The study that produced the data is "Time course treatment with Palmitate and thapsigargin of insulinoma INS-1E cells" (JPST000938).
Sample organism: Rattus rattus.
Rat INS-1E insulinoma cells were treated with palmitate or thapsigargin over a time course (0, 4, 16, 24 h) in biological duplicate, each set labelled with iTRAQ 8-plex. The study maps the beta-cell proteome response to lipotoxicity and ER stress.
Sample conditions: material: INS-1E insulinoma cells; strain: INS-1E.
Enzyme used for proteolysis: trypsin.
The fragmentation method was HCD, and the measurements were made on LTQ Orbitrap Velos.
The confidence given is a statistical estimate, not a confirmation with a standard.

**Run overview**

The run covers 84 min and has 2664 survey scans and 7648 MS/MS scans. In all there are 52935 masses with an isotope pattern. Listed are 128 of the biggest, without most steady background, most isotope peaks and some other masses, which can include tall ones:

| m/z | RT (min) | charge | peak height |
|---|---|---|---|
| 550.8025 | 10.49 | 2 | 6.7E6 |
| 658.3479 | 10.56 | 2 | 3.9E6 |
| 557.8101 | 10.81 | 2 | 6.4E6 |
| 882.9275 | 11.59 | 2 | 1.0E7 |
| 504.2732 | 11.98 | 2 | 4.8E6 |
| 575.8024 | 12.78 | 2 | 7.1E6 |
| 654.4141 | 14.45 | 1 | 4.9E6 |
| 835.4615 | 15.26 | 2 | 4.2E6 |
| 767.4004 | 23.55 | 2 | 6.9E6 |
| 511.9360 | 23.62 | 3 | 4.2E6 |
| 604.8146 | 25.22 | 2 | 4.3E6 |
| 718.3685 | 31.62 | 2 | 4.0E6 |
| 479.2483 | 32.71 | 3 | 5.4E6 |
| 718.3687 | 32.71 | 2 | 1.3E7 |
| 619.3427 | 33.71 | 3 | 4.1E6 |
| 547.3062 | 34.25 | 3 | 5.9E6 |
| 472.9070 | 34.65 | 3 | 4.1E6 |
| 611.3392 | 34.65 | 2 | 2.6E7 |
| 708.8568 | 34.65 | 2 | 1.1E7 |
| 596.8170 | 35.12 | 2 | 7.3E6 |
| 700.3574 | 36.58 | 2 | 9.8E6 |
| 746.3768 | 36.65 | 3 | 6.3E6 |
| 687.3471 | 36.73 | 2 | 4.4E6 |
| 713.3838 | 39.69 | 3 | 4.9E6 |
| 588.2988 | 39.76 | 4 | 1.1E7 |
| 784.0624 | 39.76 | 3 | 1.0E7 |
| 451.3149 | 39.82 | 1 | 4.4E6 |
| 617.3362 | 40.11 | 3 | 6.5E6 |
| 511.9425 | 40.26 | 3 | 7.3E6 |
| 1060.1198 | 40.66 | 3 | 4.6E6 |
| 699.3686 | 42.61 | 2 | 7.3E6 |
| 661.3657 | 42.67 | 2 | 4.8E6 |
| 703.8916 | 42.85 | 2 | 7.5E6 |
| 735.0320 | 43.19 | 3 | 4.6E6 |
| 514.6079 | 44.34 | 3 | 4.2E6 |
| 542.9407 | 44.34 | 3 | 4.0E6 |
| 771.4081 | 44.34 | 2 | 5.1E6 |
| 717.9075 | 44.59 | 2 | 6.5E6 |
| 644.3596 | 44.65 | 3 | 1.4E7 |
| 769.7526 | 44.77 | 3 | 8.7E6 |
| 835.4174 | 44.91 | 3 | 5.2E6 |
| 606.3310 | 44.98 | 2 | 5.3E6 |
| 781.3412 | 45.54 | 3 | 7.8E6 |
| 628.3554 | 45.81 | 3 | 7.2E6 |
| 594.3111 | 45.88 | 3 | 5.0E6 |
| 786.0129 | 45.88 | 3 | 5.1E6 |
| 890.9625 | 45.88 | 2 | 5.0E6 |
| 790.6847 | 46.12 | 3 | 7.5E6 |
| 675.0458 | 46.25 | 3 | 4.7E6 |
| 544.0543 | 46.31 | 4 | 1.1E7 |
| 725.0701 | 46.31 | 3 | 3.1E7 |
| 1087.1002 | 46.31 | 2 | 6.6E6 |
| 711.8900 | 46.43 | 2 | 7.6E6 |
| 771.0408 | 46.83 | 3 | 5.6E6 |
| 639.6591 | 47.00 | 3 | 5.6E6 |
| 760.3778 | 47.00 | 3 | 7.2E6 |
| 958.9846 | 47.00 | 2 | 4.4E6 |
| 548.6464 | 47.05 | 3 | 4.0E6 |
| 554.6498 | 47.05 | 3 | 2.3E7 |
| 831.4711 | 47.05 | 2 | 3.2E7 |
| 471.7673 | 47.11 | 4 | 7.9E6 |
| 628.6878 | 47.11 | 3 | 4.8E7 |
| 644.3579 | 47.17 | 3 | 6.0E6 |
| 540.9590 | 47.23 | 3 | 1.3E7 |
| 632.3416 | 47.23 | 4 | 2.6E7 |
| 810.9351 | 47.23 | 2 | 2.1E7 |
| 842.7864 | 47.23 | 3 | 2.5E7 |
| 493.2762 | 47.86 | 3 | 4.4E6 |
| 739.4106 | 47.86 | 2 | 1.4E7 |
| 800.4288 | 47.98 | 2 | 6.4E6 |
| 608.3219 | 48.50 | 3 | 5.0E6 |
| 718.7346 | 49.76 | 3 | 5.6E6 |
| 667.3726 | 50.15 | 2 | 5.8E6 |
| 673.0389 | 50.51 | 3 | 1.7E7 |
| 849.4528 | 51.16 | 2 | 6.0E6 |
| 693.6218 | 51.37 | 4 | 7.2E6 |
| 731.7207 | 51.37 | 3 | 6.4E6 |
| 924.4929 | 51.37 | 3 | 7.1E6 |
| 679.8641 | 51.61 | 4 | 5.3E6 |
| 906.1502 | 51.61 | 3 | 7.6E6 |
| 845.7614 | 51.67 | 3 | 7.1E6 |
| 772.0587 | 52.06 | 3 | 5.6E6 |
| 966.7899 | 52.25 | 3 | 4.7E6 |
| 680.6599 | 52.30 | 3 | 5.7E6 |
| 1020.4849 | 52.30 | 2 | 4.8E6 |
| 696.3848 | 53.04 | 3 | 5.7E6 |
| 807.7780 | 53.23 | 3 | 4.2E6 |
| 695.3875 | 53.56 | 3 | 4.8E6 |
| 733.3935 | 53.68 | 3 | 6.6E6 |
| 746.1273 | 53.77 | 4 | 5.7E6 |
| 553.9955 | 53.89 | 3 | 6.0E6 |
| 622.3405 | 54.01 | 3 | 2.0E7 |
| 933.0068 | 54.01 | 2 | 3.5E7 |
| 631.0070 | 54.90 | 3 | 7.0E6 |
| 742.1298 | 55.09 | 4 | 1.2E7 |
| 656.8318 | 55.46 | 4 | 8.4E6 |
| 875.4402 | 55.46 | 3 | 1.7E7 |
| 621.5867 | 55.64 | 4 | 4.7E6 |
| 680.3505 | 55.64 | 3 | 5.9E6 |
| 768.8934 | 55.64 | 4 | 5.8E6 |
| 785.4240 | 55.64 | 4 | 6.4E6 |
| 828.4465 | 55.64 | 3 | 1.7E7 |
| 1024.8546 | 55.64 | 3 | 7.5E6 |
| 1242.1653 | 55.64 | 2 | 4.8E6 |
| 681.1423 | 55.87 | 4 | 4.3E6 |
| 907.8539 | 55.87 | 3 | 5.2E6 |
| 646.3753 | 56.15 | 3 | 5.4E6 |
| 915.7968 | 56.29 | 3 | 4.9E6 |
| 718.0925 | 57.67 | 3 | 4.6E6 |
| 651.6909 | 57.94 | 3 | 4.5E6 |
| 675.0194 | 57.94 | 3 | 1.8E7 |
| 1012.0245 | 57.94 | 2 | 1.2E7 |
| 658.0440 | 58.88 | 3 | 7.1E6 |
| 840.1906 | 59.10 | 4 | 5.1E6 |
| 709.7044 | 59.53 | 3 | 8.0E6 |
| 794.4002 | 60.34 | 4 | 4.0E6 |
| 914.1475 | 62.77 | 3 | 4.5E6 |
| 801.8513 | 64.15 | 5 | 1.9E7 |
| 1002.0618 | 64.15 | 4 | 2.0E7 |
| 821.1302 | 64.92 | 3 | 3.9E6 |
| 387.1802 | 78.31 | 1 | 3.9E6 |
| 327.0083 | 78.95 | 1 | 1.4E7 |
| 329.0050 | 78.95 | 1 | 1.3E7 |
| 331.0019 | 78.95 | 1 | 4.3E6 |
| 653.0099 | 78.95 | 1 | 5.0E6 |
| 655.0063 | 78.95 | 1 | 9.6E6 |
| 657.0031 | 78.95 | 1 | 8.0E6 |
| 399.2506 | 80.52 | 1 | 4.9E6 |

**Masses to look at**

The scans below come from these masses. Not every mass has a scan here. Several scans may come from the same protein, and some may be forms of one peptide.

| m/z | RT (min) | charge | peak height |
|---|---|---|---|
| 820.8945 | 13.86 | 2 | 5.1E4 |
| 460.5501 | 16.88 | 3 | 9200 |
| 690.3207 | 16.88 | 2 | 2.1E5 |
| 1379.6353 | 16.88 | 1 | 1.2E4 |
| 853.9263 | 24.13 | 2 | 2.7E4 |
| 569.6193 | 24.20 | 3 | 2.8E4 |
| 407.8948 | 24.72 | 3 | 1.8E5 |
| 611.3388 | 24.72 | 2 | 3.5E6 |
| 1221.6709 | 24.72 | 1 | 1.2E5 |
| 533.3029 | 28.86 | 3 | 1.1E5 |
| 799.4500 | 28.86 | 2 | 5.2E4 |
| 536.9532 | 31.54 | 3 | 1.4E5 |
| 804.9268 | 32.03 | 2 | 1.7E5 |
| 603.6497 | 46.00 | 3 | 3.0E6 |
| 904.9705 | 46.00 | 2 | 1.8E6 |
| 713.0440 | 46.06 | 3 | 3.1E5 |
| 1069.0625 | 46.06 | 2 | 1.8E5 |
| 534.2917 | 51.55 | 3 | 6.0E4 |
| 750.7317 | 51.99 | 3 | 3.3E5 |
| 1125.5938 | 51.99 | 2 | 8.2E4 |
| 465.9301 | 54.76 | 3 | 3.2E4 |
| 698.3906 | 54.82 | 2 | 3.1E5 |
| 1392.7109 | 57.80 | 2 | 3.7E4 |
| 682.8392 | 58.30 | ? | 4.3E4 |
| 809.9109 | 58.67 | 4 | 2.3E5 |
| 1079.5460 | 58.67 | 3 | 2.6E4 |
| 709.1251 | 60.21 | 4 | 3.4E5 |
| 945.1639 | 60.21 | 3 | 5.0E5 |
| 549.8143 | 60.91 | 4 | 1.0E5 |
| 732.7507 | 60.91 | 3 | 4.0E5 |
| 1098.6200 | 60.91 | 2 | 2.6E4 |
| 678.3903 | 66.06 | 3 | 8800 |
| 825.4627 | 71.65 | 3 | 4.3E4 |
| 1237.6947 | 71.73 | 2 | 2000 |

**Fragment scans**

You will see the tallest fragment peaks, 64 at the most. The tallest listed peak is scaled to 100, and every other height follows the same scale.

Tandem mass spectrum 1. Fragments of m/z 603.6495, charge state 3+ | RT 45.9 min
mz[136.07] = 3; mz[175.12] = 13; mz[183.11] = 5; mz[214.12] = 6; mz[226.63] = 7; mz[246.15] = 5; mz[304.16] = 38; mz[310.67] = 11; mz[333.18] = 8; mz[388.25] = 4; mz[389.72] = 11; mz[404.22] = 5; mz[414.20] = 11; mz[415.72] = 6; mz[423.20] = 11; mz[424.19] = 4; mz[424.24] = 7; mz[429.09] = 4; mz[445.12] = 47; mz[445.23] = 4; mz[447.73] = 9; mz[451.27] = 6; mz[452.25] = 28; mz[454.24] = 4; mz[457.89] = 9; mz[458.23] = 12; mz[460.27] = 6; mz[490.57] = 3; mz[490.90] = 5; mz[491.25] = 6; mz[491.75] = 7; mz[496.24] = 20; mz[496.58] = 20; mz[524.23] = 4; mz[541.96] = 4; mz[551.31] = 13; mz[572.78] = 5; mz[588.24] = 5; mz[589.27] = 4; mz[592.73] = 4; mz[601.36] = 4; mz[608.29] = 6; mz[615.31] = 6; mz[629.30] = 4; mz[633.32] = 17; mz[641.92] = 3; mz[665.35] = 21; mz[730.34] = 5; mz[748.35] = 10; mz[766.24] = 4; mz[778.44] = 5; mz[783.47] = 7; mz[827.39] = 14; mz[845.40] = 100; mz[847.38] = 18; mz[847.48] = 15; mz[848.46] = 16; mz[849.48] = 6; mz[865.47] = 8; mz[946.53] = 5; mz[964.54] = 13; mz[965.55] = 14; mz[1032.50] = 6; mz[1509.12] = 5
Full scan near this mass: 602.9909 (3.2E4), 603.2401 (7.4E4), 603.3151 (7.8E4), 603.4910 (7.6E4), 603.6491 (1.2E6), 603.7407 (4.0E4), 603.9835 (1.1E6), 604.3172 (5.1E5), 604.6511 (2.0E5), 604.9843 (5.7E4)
Peptide candidates:
* (+304.21)-M(+15.99)VNLSVPDTIDER	99%
Protein: Lymphocyte cytosolic protein 1 (Lcp1, A0A8I6G984, Rattus norvegicus)
Peaks accounted for: y1 at 175.12 | int VN at 214.12 | y2 at 304.16 | y7-H2O++ at 414.20 | y7++ at 423.20 | b1 at 452.25 | b2 at 551.31 | b3-CH4SO at 601.36 | y5-H2O at 615.31 | y5 at 633.32 | b3 at 665.35 | y6-H2O at 730.34 | y6 at 748.35 | b4 at 778.44 | y7-H2O at 827.39 | y7 at 845.40 | b5 at 865.47 | b6-H2O at 946.53 | b6 at 964.54 | b6 isotope at 965.55

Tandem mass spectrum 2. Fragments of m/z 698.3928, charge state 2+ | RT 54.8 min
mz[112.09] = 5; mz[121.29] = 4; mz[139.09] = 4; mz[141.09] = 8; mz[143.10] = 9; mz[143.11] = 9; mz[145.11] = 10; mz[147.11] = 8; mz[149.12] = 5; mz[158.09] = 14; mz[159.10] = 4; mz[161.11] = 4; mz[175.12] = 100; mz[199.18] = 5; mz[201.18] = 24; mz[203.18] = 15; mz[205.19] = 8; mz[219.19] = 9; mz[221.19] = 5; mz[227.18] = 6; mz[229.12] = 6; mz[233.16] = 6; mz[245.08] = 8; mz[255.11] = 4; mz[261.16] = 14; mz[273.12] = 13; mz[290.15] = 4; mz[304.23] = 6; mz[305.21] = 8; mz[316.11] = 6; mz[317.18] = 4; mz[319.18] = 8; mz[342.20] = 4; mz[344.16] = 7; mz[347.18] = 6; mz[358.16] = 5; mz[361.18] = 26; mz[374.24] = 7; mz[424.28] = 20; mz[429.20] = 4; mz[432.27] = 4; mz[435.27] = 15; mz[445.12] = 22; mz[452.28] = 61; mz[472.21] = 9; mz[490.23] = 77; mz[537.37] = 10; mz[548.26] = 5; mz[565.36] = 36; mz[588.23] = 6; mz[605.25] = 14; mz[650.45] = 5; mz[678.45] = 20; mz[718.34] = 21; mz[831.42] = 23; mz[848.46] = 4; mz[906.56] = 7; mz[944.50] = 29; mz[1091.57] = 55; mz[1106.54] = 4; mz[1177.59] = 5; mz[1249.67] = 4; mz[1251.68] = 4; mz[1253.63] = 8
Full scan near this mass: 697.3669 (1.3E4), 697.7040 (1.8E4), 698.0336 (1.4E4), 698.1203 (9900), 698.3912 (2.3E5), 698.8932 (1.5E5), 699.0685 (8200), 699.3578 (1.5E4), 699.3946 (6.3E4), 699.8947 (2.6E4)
Peptide candidates:
* (+304.21)-FLIIDEADR	99%
Protein: ATP-dependent RNA helicase (Ddx51, A0A0G2K4S4, Rattus norvegicus)
Peaks accounted for: Imm-R-NH3 at 112.09 | y1-NH3 at 158.09 | y1 at 175.12 | int LI-CO at 199.18 | int LI at 227.18 | int ID at 229.12 | int DE at 245.08 | y2-NH3 at 273.12 | y2 at 290.15 | tag ion at 305.21 | int DEA at 316.11 | int IID at 342.20 | y3-NH3 at 344.16 | int IDE at 358.16 | y3 at 361.18 | a1 at 424.28 | int IDEA at 429.20 | b1 at 452.28 | y4-H2O at 472.21 | y4 at 490.23 | a2 at 537.37 | b2 at 565.36 | y5-NH3 at 588.23 | y5 at 605.25 | a3 at 650.45 | b3 at 678.45 | y6 at 718.34 | y7 at 831.42 | b5 at 906.56 | y8 at 944.50

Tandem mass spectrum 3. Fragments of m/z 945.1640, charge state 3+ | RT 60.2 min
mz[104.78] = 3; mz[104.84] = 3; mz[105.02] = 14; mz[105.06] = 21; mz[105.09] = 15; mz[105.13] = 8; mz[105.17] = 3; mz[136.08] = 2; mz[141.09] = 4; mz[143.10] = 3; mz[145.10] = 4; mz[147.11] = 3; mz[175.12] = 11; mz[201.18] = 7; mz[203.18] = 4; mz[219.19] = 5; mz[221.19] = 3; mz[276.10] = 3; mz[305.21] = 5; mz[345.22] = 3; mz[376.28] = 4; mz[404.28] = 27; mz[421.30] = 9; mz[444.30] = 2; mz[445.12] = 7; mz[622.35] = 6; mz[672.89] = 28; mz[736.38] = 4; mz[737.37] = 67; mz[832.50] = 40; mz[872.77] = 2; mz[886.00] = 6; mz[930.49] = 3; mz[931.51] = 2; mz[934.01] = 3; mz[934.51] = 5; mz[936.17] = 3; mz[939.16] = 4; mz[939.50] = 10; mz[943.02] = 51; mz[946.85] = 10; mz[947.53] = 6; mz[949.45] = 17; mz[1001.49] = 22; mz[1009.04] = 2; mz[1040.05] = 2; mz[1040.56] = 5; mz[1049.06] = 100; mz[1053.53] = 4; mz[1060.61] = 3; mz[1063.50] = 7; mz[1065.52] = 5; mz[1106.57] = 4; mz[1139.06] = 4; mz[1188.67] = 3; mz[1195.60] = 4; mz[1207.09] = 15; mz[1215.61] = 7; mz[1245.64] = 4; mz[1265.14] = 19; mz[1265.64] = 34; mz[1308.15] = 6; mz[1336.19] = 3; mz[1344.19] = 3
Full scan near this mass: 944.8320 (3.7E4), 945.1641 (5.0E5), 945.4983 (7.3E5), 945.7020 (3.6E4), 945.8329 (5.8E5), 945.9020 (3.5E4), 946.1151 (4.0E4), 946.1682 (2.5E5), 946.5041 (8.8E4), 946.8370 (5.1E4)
Peptide candidates:
* (+304.21)-VW(+31.99)DPDNPLTDRQIDQFLVVAR	90%
Protein: Metastasis-associated gene family, member 2 (Mta2, B2GV01, Rattus norvegicus)
Peaks accounted for: y1 at 175.12 | tag ion at 305.21 | y3 at 345.22 | a1 at 376.28 | b1 at 404.28 | y4 at 444.30 | b2 at 622.35 | y11++ at 672.89 | b3 at 737.37 | y7 at 832.50 | y15++ at 886.00 | y16-H2O++ at 934.01 | y16-NH3++ at 934.51 | precursor-H2O+++ at 939.16 | precursor-NH3+++ at 939.50 | y16++ at 943.02 | y8 at 947.53 | b5 at 949.45 | b14++ at 1001.49 | y18-H2O++ at 1040.05 | y18-NH3++ at 1040.56 | y18++ at 1049.06 | y9 at 1060.61 | b6 at 1063.50 | b15++ at 1065.52 | y19++ at 1106.57 | b16++ at 1139.06 | y10 at 1188.67 | b17++ at 1195.60 | y20-NH3++ at 1207.09 | y20++ at 1215.61

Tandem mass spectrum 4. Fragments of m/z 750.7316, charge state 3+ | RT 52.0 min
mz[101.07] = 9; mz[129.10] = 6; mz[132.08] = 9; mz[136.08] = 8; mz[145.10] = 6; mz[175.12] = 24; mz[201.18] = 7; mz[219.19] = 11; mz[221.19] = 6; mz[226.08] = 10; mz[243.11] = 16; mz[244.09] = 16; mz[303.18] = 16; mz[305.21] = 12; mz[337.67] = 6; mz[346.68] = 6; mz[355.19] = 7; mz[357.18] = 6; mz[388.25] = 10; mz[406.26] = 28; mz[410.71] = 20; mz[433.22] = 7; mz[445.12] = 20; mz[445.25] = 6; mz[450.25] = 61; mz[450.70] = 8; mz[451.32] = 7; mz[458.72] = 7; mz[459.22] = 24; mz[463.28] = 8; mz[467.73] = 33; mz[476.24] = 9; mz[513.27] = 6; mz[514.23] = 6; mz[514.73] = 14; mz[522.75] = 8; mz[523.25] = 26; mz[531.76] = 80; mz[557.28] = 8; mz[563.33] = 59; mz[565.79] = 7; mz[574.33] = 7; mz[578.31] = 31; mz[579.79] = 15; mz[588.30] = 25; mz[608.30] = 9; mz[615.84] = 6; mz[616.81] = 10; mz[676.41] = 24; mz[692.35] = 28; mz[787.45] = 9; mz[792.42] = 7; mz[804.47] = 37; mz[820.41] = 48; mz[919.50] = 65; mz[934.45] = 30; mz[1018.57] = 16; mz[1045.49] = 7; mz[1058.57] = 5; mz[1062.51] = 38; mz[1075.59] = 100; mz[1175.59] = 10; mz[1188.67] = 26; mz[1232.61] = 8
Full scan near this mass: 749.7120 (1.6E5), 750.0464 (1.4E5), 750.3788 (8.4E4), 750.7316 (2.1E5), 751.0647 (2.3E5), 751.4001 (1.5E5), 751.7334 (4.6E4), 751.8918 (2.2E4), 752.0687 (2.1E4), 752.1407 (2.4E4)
Peptide candidates:
* (+304.21)-TGDNQNQLGVDQIIFQR	99%
Protein: Fanconi anemia group D2 protein homolog (Fancd2, Q6IV68, Rattus norvegicus)
Peaks accounted for: Imm-Q at 101.07 | y1 at 175.12 | int NQ at 243.11 | int DQ at 244.09 | y2 at 303.18 | tag ion at 305.21 | int DQI at 357.18 | b1 at 406.26 | y3-NH3 at 433.22 | y3 at 450.25 | b2 at 463.28 | y4 at 563.33 | b3 at 578.31 | y5 at 676.41 | b4 at 692.35 | y6-NH3 at 787.45 | a5 at 792.42 | y6 at 804.47 | b5 at 820.41 | y7 at 919.50 | b6 at 934.45 | y8 at 1018.57 | b7-NH3 at 1045.49 | y9-NH3 at 1058.57 | b7 at 1062.51 | y9 at 1075.59 | b8 at 1175.59 | y10 at 1188.67 | b9 at 1232.61

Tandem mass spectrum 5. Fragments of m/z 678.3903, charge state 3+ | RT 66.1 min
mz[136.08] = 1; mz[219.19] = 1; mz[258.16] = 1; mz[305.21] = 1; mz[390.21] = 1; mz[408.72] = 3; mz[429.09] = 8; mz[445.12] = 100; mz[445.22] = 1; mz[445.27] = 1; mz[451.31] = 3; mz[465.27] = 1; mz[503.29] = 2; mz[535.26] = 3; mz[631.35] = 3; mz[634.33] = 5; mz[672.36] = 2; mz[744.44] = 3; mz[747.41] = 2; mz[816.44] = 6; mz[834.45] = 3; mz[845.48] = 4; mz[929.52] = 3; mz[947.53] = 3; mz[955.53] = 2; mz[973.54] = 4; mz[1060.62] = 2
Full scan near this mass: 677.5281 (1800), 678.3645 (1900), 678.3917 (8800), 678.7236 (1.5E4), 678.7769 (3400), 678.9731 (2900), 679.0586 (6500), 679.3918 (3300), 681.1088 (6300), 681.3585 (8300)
Peptide candidates:
* (+304.21)-DDVLSLLQTLQLNTR	99%
Protein: Fanconi anemia group D2 protein homolog (Fancd2, Q6IV68, Rattus norvegicus)
Peaks accounted for: y2-H2O at 258.16 | tag ion at 305.21 | y3 at 390.21 | y4 at 503.29 | b2 at 535.26 | y5 at 631.35 | b3 at 634.33 | y6 at 744.44 | b4 at 747.41 | b5-H2O at 816.44 | b5 at 834.45 | y7 at 845.48 | b6-H2O at 929.52 | b6 at 947.53 | y8-H2O at 955.53 | y8 at 973.54 | b7 at 1060.62

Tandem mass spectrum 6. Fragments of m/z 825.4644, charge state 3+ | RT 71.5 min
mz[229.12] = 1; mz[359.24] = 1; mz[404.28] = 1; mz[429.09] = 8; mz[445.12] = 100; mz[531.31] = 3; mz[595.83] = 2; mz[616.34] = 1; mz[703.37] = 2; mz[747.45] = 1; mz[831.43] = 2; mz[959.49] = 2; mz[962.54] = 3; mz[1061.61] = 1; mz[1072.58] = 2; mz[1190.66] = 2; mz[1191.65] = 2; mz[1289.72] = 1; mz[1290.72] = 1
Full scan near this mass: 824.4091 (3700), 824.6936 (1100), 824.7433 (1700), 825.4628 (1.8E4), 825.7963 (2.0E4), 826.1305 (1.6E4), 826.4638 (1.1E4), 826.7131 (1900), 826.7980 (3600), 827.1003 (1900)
Peptide candidates:
* (+304.21)-VETLSQVEVILQQSAADIAR	99%
Protein: Laminin subunit beta-1 (Lamb1, A0A8I5ZQ25, Rattus norvegicus)
Peaks accounted for: y3 at 359.24 | b1 at 404.28 | y6 at 616.34 | y7 at 703.37 | b4 at 747.45 | y8 at 831.43 | y9 at 959.49 | b6 at 962.54 | b7 at 1061.61 | y10 at 1072.58 | b8 at 1190.66 | b8 isotope at 1191.65 | b9 at 1289.72 | b9 isotope at 1290.72

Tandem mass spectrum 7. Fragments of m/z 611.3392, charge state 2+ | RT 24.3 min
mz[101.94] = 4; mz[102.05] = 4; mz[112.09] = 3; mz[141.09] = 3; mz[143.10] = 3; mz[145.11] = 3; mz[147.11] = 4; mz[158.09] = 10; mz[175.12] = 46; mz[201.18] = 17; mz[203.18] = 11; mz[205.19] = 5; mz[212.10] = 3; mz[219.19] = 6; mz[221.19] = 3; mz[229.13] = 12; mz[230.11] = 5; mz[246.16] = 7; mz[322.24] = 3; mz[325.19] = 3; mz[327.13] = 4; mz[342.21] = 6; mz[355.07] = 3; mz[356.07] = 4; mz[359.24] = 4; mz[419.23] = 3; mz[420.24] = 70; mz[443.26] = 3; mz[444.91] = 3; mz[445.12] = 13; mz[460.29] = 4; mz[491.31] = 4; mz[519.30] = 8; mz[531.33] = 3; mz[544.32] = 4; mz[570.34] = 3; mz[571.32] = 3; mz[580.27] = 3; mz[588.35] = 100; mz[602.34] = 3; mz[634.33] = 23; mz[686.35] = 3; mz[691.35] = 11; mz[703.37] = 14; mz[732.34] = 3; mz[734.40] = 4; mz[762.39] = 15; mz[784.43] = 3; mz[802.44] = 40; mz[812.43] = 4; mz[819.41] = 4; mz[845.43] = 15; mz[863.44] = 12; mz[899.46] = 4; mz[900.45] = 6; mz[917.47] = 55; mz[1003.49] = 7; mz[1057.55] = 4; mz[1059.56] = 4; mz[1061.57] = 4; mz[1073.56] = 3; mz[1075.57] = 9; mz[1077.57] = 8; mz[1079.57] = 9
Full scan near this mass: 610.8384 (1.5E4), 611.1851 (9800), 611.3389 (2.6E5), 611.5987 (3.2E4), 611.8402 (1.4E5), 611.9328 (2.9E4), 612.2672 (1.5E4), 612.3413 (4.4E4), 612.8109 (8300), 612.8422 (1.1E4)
Peptide candidates:
* (+304.21)-DVDGATLAR	99%
Protein: Alpha-internexin (Ina, P23565, Rattus norvegicus)
Peaks accounted for: Imm-R-NH3 at 112.09 | y1-NH3 at 158.09 | y1 at 175.12 | int GAT-H2O at 212.10 | y2-NH3 at 229.13 | int GAT at 230.11 | y2 at 246.16 | y3-NH3 at 342.21 | y3 at 359.24 | b1 at 420.24 | y4-NH3 at 443.26 | y4 at 460.29 | a2 at 491.31 | b2 at 519.30 | y5 at 531.33 | y6-H2O at 570.34 | y6-NH3 at 571.32 | y6 at 588.35 | precursor-H2O++ at 602.34 | b3 at 634.33 | y7-NH3 at 686.35 | b4 at 691.35 | y7 at 703.37 | a5 at 734.40 | b5 at 762.39 | y8-H2O at 784.43 | y8 at 802.44 | b6-H2O at 845.43 | b6 at 863.44

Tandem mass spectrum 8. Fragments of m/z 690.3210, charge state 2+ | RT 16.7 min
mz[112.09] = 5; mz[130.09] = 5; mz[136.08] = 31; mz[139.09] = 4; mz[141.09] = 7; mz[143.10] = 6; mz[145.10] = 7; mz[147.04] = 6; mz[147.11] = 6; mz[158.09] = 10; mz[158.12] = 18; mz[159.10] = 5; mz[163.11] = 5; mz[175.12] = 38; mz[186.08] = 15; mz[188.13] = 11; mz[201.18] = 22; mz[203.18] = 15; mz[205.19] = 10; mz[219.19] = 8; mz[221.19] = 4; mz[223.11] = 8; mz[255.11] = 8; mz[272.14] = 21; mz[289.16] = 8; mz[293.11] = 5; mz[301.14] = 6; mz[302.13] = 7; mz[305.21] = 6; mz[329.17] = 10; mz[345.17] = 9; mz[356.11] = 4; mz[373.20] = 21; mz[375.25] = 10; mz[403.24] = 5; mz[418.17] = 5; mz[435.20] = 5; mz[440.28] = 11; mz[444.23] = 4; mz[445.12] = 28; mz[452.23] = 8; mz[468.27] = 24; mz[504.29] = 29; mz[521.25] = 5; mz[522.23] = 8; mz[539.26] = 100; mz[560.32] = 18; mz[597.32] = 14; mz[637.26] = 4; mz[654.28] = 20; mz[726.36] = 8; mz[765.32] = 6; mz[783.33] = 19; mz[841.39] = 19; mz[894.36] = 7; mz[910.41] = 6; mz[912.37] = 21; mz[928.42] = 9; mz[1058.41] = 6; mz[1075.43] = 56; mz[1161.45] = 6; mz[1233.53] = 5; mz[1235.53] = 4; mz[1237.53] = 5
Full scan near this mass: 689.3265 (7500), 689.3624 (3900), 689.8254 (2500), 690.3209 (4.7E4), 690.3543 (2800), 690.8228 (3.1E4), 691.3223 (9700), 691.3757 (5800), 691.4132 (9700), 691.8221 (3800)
Peptide candidates:
* (+304.21)-YEEDSYNR	99%
Protein: Farnesyl pyrophosphate synthase (Fdps, P05369, Rattus norvegicus)
Peaks accounted for: Imm-R-NH3 at 112.09 | Imm-Y at 136.08 | y1-NH3 at 158.09 | y1 at 175.12 | y2-NH3 at 272.14 | y2 at 289.16 | tag ion at 305.21 | y3-NH3 at 435.20 | a1 at 440.28 | y3 at 452.23 | b1 at 468.27 | y4-H2O at 521.25 | y4-NH3 at 522.23 | y4 at 539.26 | b2 at 597.32 | y5-NH3 at 637.26 | y5 at 654.28 | b3 at 726.36 | y6-H2O at 765.32 | y6 at 783.33 | b4 at 841.39 | y7-H2O at 894.36 | b5-H2O at 910.41 | y7 at 912.37 | b5 at 928.42

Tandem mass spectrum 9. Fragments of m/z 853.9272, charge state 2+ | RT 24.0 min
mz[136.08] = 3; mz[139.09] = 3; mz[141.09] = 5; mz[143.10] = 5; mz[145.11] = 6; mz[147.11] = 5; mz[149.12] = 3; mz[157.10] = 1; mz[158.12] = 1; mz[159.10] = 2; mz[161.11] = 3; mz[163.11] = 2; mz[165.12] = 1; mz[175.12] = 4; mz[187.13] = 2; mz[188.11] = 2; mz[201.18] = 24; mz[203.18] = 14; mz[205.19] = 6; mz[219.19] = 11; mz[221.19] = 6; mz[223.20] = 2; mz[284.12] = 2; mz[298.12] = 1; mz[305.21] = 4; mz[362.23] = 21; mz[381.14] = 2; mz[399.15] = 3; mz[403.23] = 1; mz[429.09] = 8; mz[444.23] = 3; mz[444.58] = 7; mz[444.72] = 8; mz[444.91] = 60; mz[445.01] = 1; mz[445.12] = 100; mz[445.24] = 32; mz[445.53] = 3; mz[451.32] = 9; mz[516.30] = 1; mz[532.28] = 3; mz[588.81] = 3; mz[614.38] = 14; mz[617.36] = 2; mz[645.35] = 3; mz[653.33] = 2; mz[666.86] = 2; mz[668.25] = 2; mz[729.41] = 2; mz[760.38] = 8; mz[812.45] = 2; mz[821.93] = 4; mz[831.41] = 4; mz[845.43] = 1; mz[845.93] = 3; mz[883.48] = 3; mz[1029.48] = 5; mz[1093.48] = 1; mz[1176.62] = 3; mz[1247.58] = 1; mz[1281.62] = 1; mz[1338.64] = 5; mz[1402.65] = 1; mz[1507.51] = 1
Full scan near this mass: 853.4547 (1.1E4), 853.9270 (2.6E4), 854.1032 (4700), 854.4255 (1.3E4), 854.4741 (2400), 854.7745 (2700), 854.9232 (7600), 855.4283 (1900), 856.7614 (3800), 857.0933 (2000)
Peptide candidates:
* (+304.21)-GPGEDAM(+15.99)DYK(+304.21)	99%
Protein: RAC-beta serine/threonine-protein kinase (Akt2, P47197, Rattus norvegicus)
Peaks accounted for: Imm-Y at 136.08 | tag ion at 305.21 | b1 at 362.23 | y1 at 451.32 | y2 at 614.38 | a4 at 617.36 | b4 at 645.35 | y3 at 729.41 | b5 at 760.38 | y4-CH4SO at 812.45 | precursor-CH4SO++ at 821.93 | b6 at 831.41 | y5-CH4SO at 883.48 | b8-CH4SO at 1029.48 | b8 at 1093.48 | y9-CH4SO at 1281.62

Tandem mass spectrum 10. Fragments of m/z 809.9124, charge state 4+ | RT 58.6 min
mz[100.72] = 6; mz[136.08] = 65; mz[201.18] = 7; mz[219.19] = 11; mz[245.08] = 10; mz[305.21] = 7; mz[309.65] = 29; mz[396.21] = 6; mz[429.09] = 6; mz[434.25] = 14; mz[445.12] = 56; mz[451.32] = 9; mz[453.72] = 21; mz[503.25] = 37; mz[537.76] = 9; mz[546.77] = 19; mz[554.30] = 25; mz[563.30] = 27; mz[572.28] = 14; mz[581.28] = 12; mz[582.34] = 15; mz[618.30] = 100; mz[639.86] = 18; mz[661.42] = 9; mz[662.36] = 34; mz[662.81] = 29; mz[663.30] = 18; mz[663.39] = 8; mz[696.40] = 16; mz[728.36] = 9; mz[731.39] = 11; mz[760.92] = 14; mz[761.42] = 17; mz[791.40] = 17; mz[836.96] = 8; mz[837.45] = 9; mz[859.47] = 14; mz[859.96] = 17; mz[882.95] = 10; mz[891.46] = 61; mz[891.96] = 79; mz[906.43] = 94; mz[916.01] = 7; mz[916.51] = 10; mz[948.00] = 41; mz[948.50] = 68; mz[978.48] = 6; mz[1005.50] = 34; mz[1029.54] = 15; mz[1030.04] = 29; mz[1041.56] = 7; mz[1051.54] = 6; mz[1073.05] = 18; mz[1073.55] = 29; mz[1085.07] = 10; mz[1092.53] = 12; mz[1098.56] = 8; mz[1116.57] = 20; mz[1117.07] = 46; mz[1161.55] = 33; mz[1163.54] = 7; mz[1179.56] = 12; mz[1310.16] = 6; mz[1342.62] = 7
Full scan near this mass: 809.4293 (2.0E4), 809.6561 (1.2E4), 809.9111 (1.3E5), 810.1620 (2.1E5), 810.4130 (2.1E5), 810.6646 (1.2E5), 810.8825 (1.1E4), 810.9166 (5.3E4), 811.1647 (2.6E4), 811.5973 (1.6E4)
Peptide candidates:
* (+304.21)-EEVEDVSSYLC(+57.02)TELDK(+304.21)IPM(+15.99)AQR	99%
Protein: C-Jun-amino-terminal kinase-interacting protein 3 (Mapk8ip3, A6HCY7, Rattus norvegicus)
Peaks accounted for: Imm-Y at 136.08 | int ED at 245.08 | tag ion at 305.21 | y5++ at 309.65 | b1 at 434.25 | y5-CH4SO at 554.30 | b2 at 563.30 | y7++ at 582.34 | y5 at 618.30 | y8++ at 639.86 | int LDK(+304.21) at 661.42 | b3 at 662.36 | y9++ at 696.40 | y6 at 731.39 | y10++ at 760.92 | y10++ isotope at 761.42 | b4 at 791.40 | y12-CH4SO++ at 859.47 | y12-CH4SO++ isotope at 859.96 | y12-NH3++ at 882.95 | y12++ at 891.46 | y12++ isotope at 891.96 | b5 at 906.43 | y13-CH4SO++ at 916.01 | y13-CH4SO++ isotope at 916.51 | y13++ at 948.00 | y13++ isotope at 948.50 | b6 at 1005.50 | y14++ at 1029.54 | y14++ isotope at 1030.04 | y15++ at 1073.05 | y15++ isotope at 1073.55 | b7 at 1092.53 | y16++ at 1116.57 | y16++ isotope at 1117.07 | b8-H2O at 1161.55 | b8 at 1179.56 | b17++ at 1310.16 | b9 at 1342.62

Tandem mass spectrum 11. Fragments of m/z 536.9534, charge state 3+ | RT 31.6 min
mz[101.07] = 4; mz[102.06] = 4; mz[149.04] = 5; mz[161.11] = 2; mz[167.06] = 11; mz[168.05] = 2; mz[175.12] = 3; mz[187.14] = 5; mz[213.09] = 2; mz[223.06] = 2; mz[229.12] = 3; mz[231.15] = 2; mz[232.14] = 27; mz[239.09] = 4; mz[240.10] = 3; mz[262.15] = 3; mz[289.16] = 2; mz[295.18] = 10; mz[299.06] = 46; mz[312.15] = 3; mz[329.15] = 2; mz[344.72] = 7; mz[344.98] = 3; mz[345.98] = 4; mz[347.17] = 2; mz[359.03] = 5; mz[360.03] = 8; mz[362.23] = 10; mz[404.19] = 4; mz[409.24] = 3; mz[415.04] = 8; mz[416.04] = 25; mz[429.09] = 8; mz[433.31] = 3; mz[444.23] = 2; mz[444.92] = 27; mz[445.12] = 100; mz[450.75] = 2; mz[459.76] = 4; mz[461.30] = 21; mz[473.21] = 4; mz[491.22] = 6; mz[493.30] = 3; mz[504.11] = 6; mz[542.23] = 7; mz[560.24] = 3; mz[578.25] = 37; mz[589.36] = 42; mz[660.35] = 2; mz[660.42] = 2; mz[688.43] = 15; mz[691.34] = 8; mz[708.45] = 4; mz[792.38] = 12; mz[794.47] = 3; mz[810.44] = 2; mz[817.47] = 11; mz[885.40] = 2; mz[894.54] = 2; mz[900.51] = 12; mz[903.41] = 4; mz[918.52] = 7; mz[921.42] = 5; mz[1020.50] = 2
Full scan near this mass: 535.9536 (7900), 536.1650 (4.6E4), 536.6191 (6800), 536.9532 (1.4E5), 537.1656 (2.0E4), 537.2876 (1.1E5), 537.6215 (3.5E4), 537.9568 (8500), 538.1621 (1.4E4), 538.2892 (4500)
Peptide candidates:
* (+304.21)-GVQVETISSGDGR	99%
Protein: Peptidyl-prolyl cis-trans isomerase FKBP1A (Fkbp1a, Q62658, Rattus norvegicus)
Peaks accounted for: Imm-Q at 101.07 | Imm-E at 102.06 | y1 at 175.12 | int VE at 229.12 | y2 at 232.14 | y3-H2O at 329.15 | y3 at 347.17 | b1 at 362.23 | y4 at 404.19 | a2 at 433.31 | b2 at 461.30 | y5-H2O at 473.21 | y5 at 491.22 | y6-H2O at 560.24 | y6 at 578.25 | b3 at 589.36 | b4 at 688.43 | y7 at 691.34 | y8 at 792.38 | b5 at 817.47 | b6-H2O at 900.51 | y9-H2O at 903.41 | b6 at 918.52 | y9 at 921.42 | y10 at 1020.50

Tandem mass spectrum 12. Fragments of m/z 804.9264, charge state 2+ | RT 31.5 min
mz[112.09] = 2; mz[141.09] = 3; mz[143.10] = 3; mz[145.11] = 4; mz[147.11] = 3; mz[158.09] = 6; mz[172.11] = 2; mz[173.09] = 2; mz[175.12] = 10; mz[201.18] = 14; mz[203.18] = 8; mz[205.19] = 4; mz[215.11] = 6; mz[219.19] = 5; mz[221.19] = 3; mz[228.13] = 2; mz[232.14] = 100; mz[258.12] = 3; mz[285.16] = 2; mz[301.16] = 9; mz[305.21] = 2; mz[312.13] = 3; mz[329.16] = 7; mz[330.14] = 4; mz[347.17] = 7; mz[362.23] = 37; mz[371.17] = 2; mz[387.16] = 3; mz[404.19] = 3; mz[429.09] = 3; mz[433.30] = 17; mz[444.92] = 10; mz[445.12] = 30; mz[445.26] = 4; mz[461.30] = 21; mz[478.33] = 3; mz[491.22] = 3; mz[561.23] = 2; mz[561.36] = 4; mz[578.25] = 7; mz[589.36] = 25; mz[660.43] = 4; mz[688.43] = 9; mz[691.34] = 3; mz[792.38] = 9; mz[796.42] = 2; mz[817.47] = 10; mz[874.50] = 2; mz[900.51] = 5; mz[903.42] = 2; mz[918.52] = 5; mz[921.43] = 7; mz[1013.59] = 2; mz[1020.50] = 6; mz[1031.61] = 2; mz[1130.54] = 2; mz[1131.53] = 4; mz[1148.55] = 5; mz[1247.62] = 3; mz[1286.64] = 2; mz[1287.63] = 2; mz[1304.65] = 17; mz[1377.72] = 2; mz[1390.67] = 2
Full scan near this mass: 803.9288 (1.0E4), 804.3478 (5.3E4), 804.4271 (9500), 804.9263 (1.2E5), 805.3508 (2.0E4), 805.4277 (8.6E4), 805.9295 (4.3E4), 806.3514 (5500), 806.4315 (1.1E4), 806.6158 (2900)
Same neutral mass as scan 11, at another charge and at about the same time. Recurring here: scan 11's y3, y4, y5, y6, y7, y8, y9 and y10.
Peptide candidates:
* (+304.21)-GVQVETISSGDGR	99%
Protein: Peptidyl-prolyl cis-trans isomerase FKBP1A (Fkbp1a, Q62658, Rattus norvegicus)
Peaks accounted for: Imm-R-NH3 at 112.09 | y1-NH3 at 158.09 | y1 at 175.12 | y2-NH3 at 215.11 | int VQ at 228.13 | y2 at 232.14 | tag ion at 305.21 | y3-H2O at 329.16 | y3-NH3 at 330.14 | y3 at 347.17 | b1 at 362.23 | y4-NH3 at 387.16 | y4 at 404.19 | a2 at 433.30 | b2 at 461.30 | y5 at 491.22 | y6-NH3 at 561.23 | a3 at 561.36 | y6 at 578.25 | b3 at 589.36 | a4 at 660.43 | b4 at 688.43 | y7 at 691.34 | y8 at 792.38 | precursor-NH3++ at 796.42 | b5 at 817.47 | b6-H2O at 900.51 | y9-H2O at 903.42 | b6 at 918.52 | y9 at 921.43 | b7-H2O at 1013.59 | y10 at 1020.50 | b7 at 1031.61 | y11-H2O at 1130.54 | y11-NH3 at 1131.53 | y11 at 1148.55 | y12 at 1247.62 | b11 at 1377.72

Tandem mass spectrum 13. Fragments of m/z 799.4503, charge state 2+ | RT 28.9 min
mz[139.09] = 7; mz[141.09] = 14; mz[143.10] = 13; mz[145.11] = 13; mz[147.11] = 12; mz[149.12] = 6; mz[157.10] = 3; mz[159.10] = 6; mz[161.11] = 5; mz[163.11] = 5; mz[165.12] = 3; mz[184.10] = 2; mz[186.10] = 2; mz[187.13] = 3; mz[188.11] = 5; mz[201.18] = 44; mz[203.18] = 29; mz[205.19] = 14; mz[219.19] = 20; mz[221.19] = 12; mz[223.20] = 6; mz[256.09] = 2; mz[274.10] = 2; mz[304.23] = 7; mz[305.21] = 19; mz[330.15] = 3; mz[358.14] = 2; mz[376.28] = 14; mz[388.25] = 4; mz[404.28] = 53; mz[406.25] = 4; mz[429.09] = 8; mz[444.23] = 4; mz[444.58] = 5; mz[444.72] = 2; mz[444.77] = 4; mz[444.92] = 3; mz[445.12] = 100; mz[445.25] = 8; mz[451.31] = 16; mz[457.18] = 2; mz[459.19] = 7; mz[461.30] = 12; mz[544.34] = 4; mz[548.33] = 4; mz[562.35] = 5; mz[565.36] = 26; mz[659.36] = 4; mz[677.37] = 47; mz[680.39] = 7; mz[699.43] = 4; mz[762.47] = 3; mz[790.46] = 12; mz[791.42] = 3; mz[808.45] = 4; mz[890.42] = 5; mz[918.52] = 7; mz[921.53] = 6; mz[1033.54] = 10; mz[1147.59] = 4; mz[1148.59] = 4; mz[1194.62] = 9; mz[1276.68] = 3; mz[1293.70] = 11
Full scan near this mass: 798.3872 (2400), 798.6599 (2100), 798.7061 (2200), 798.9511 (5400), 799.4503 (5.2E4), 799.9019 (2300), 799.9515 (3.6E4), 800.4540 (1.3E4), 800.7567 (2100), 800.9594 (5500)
Peptide candidates:
* (+304.21)-VGTDIQDNK(+304.21)	99%
Protein: Farnesyl pyrophosphate synthase (Fdps, P05369, Rattus norvegicus)
Peaks accounted for: int GTD-H2O at 256.09 | int GTD at 274.10 | tag ion at 305.21 | int QDN at 358.14 | a1 at 376.28 | b1 at 404.28 | y1 at 451.31 | b2 at 461.30 | b3-H2O at 544.34 | y2-NH3 at 548.33 | b3 at 562.35 | y2 at 565.36 | b4-H2O at 659.36 | b4 at 677.37 | y3 at 680.39 | a5 at 762.47 | b5 at 790.46 | y4-NH3 at 791.42 | y4 at 808.45 | b6 at 918.52 | y5 at 921.53 | b7 at 1033.54 | b8 at 1147.59 | b8 isotope at 1148.59 | y8 at 1194.62

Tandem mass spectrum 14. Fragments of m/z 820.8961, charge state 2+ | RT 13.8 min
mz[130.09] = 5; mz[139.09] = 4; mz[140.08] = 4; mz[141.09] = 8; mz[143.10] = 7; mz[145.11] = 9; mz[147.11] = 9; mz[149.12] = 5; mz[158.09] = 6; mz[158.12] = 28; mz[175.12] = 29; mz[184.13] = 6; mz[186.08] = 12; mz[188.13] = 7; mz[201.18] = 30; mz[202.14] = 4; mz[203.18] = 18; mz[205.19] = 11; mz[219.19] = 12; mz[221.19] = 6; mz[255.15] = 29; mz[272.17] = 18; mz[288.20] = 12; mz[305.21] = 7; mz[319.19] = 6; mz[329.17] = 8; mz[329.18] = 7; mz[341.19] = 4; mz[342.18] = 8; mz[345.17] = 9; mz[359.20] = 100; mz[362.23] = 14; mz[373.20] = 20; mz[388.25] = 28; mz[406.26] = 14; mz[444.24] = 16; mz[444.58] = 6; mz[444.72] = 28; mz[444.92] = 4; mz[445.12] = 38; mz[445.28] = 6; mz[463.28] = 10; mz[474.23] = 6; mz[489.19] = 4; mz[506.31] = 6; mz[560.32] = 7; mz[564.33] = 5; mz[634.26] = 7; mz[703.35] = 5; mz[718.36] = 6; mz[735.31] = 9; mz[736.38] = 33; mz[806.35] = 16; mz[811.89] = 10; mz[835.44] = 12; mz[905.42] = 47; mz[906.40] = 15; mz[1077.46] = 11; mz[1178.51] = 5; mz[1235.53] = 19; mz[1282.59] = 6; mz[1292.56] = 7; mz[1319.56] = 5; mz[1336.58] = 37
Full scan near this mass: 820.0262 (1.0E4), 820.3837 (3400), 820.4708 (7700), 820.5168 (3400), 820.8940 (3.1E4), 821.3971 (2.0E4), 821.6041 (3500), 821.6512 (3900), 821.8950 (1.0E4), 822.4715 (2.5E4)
Peptide candidates:
* (+304.21)-TGTGDVATC(+57.02)DSPR	99%
Protein: Rho guanine nucleotide exchange factor 12 (Arhgef12, Q5BMA6, Rattus norvegicus)
Peaks accounted for: y1-NH3 at 158.09 | y1 at 175.12 | y2-NH3 at 255.15 | y2 at 272.17 | tag ion at 305.21 | y3-H2O at 341.19 | y3-NH3 at 342.18 | y3 at 359.20 | b1 at 406.26 | b2 at 463.28 | y4 at 474.23 | b3 at 564.33 | y5 at 634.26 | b5-H2O at 718.36 | y6 at 735.31 | b5 at 736.38 | y7 at 806.35 | precursor-H2O++ at 811.89 | b6 at 835.44 | y8 at 905.42 | y10 at 1077.46 | y11 at 1178.51 | y12 at 1235.53 | b10 at 1282.59

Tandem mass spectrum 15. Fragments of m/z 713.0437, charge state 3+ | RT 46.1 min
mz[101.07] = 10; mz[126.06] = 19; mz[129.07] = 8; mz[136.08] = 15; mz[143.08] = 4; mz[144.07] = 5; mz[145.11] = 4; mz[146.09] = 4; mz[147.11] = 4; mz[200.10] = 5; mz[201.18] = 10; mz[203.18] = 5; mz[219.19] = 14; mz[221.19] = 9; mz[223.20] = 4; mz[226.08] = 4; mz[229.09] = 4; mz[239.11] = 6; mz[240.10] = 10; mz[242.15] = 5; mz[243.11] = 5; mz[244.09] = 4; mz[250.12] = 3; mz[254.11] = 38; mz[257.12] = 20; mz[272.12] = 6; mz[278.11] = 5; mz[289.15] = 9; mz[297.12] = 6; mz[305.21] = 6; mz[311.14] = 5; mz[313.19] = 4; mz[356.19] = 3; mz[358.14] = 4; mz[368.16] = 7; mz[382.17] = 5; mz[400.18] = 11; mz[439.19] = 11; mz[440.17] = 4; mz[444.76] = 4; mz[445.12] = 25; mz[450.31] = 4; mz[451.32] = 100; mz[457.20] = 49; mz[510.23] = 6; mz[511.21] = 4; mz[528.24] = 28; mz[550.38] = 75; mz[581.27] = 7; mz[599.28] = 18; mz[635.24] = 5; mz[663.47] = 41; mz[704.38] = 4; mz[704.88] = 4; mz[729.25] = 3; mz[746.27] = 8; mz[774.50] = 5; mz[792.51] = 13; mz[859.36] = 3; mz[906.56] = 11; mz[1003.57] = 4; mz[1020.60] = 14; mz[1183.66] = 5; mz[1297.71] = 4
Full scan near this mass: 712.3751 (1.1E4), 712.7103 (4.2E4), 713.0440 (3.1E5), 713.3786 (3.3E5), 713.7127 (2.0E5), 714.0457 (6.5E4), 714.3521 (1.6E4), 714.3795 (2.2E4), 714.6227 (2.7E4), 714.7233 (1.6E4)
Peptide candidates:
* (+42.01)-TQQGAALQNYNNELVK(+304.21)	99%
Protein: Sjogren's syndrome nuclear autoantigen 1 (Predicted), isoform CRA_b (Ssna1_predicted, A6JT28, Rattus norvegicus)
Peaks accounted for: Imm-Q at 101.07 | int GA at 129.07 | Imm-Y at 136.08 | int AA at 143.08 | b1 at 144.07 | int GAA at 200.10 | int NE-H2O at 226.08 | int NN at 229.09 | int LQ at 242.15 | int QN at 243.11 | int NE at 244.09 | int NY-CO at 250.12 | b2-H2O at 254.11 | int QQ at 257.12 | b2 at 272.12 | int NY at 278.11 | tag ion at 305.21 | int ALQ at 313.19 | int LQN at 356.19 | int NNE at 358.14 | b3-H2O at 382.17 | b3 at 400.18 | b4-H2O at 439.19 | b4-NH3 at 440.17 | y1 at 451.32 | b4 at 457.20 | b5-H2O at 510.23 | b5-NH3 at 511.21 | b5 at 528.24 | y2 at 550.38 | b6-H2O at 581.27 | b6 at 599.28 | y3 at 663.47 | y9-H2O++ at 704.38 | y9-NH3++ at 704.88 | y4-H2O at 774.50 | y4 at 792.51 | y5 at 906.56 | y6-NH3 at 1003.57 | y6 at 1020.60 | y7 at 1183.66 | y8 at 1297.71

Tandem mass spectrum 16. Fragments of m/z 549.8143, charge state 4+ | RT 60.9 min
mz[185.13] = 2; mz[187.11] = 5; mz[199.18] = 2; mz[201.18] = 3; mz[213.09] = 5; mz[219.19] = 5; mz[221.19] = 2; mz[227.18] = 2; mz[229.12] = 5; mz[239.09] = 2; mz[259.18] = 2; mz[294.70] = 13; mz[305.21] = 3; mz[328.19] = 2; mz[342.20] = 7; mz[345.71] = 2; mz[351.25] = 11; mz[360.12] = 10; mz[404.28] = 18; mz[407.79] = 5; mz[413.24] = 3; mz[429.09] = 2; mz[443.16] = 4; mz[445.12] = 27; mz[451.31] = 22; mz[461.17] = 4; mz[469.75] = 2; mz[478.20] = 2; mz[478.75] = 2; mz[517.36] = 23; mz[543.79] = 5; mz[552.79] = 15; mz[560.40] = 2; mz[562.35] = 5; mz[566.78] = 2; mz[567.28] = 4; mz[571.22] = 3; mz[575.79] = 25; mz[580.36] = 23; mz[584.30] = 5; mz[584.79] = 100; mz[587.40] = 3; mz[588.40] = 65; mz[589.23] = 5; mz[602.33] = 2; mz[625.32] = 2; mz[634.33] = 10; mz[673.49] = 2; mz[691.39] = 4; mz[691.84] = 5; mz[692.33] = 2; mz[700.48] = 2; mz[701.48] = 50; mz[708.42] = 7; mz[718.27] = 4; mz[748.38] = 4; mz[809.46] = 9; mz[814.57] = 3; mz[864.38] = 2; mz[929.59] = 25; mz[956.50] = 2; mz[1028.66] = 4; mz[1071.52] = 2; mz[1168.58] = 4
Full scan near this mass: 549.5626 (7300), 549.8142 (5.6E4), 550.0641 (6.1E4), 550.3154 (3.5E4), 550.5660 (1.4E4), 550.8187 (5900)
Peptide candidates:
* (+304.21)-VLALLDVPDM(+15.99)TQEK(+304.21)	99%
Protein: Golgi-resident adenosine 3',5'-bisphosphate 3'-phosphatase (Bpnt2, D4AD37, Rattus norvegicus)
Peaks accounted for: int LA at 185.13 | int LL-CO at 199.18 | int PD at 213.09 | int LL at 227.18 | int LD at 229.12 | tag ion at 305.21 | int LDV at 328.19 | int LLD at 342.20 | y3-H2O++ at 345.71 | int PDM(+15.99) at 360.12 | b1 at 404.28 | int ALLD at 413.24 | y1 at 451.31 | int PDM(+15.99)T at 461.17 | y5-H2O++ at 469.75 | y5++ at 478.75 | b2 at 517.36 | y7-CH4SO++ at 552.79 | a3 at 560.40 | y2-H2O at 562.35 | y7-H2O++ at 575.79 | y2 at 580.36 | y7++ at 584.79 | b3 at 588.40 | int PDM(+15.99)TQ at 589.23 | y8-CH4SO++ at 602.33 | y8-H2O++ at 625.32 | y8++ at 634.33 | a4 at 673.49 | y3-NH3 at 691.39 | y9++ at 691.84 | b4 at 701.48 | y3 at 708.42 | int PDM(+15.99)TQE at 718.27 | y10++ at 748.38 | y4 at 809.46 | b5 at 814.57 | b6 at 929.59 | y5 at 956.50 | b7 at 1028.66 | y6 at 1071.52 | y7 at 1168.58

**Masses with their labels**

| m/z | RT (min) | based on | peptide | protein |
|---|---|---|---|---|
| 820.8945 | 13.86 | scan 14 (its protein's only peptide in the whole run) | (+304.21)-TGTGDVATC(+57.02)DSPR | Arhgef12 (rests on one peptide) |
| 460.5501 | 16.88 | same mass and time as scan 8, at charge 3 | (+304.21)-YEEDSYNR | Fdps |
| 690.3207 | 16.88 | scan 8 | (+304.21)-YEEDSYNR | Fdps |
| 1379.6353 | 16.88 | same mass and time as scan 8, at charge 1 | (+304.21)-YEEDSYNR | Fdps |
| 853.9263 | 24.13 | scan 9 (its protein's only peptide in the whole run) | (+304.21)-GPGEDAM(+15.99)DYK(+304.21) | Akt2 (rests on one peptide) |
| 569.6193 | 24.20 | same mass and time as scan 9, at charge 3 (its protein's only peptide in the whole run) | (+304.21)-GPGEDAM(+15.99)DYK(+304.21) | Akt2 (rests on one peptide) |
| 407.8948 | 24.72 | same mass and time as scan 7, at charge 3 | (+304.21)-DVDGATLAR | Ina |
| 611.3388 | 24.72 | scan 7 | (+304.21)-DVDGATLAR | Ina |
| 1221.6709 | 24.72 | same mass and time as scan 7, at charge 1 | (+304.21)-DVDGATLAR | Ina |
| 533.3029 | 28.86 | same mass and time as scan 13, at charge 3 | (+304.21)-VGTDIQDNK(+304.21) | Fdps |
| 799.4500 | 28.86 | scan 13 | (+304.21)-VGTDIQDNK(+304.21) | Fdps |
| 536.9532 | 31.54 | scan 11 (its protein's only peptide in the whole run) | (+304.21)-GVQVETISSGDGR | Fkbp1a (rests on one peptide) |
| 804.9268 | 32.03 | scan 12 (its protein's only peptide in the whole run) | (+304.21)-GVQVETISSGDGR | Fkbp1a (rests on one peptide) |
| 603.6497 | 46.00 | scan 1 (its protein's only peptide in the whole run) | (+304.21)-M(+15.99)VNLSVPDTIDER | Lcp1 (rests on one peptide) |
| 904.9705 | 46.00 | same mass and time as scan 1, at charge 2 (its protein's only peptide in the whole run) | (+304.21)-M(+15.99)VNLSVPDTIDER | Lcp1 (rests on one peptide) |
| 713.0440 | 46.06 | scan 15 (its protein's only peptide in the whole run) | (+42.01)-TQQGAALQNYNNELVK(+304.21) | Sjogren's syndrome nuclear autoantigen 1 (Predicted), isoform CRA_b (A6JT28) (rests on one peptide) |
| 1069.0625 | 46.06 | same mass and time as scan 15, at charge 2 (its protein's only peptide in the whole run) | (+42.01)-TQQGAALQNYNNELVK(+304.21) | Sjogren's syndrome nuclear autoantigen 1 (Predicted), isoform CRA_b (A6JT28) (rests on one peptide) |
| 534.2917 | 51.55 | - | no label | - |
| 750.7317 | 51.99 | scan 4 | (+304.21)-TGDNQNQLGVDQIIFQR | Fancd2 |
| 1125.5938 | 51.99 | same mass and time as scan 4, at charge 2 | (+304.21)-TGDNQNQLGVDQIIFQR | Fancd2 |
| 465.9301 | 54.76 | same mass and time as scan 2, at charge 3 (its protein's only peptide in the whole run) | (+304.21)-FLIIDEADR | Ddx51 (rests on one peptide) |
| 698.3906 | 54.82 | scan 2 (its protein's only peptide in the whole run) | (+304.21)-FLIIDEADR | Ddx51 (rests on one peptide) |
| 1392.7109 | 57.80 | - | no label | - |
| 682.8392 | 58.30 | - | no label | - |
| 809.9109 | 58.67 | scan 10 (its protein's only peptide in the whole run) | (+304.21)-EEVEDVSSYLC(+57.02)TELDK(+304.21)IPM(+15.99)AQR | Mapk8ip3 (rests on one peptide) |
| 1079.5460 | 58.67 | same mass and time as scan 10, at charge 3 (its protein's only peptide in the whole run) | (+304.21)-EEVEDVSSYLC(+57.02)TELDK(+304.21)IPM(+15.99)AQR | Mapk8ip3 (rests on one peptide) |
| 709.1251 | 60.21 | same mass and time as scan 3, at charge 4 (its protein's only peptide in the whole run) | (+304.21)-VW(+31.99)DPDNPLTDRQIDQFLVVAR | Mta2 (rests on one peptide) |
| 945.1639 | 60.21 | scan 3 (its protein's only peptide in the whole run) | (+304.21)-VW(+31.99)DPDNPLTDRQIDQFLVVAR | Mta2 (rests on one peptide) |
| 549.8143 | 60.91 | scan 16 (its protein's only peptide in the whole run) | (+304.21)-VLALLDVPDM(+15.99)TQEK(+304.21) | Bpnt2 (rests on one peptide) |
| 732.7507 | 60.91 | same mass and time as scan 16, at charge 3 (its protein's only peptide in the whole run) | (+304.21)-VLALLDVPDM(+15.99)TQEK(+304.21) | Bpnt2 (rests on one peptide) |
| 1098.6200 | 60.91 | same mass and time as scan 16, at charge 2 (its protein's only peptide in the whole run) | (+304.21)-VLALLDVPDM(+15.99)TQEK(+304.21) | Bpnt2 (rests on one peptide) |
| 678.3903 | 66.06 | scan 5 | (+304.21)-DDVLSLLQTLQLNTR | Fancd2 |
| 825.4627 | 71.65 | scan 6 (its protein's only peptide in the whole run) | (+304.21)-VETLSQVEVILQQSAADIAR | Lamb1 (rests on one peptide) |
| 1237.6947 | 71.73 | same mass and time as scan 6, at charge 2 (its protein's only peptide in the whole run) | (+304.21)-VETLSQVEVILQQSAADIAR | Lamb1 (rests on one peptide) |

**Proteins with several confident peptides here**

- Scans 4 and 5: 2 peptides of Fanconi anemia group D2 protein homolog (Fancd2, Q6IV68, Rattus norvegicus). These scans cover residues 61-77 and 1322-1336 of its 1451 residues.
- Scans 8 and 13: 2 peptides of Farnesyl pyrophosphate synthase (Fdps, P05369, Rattus norvegicus). These scans cover residues 258-266 and 317-324 of its 353 residues.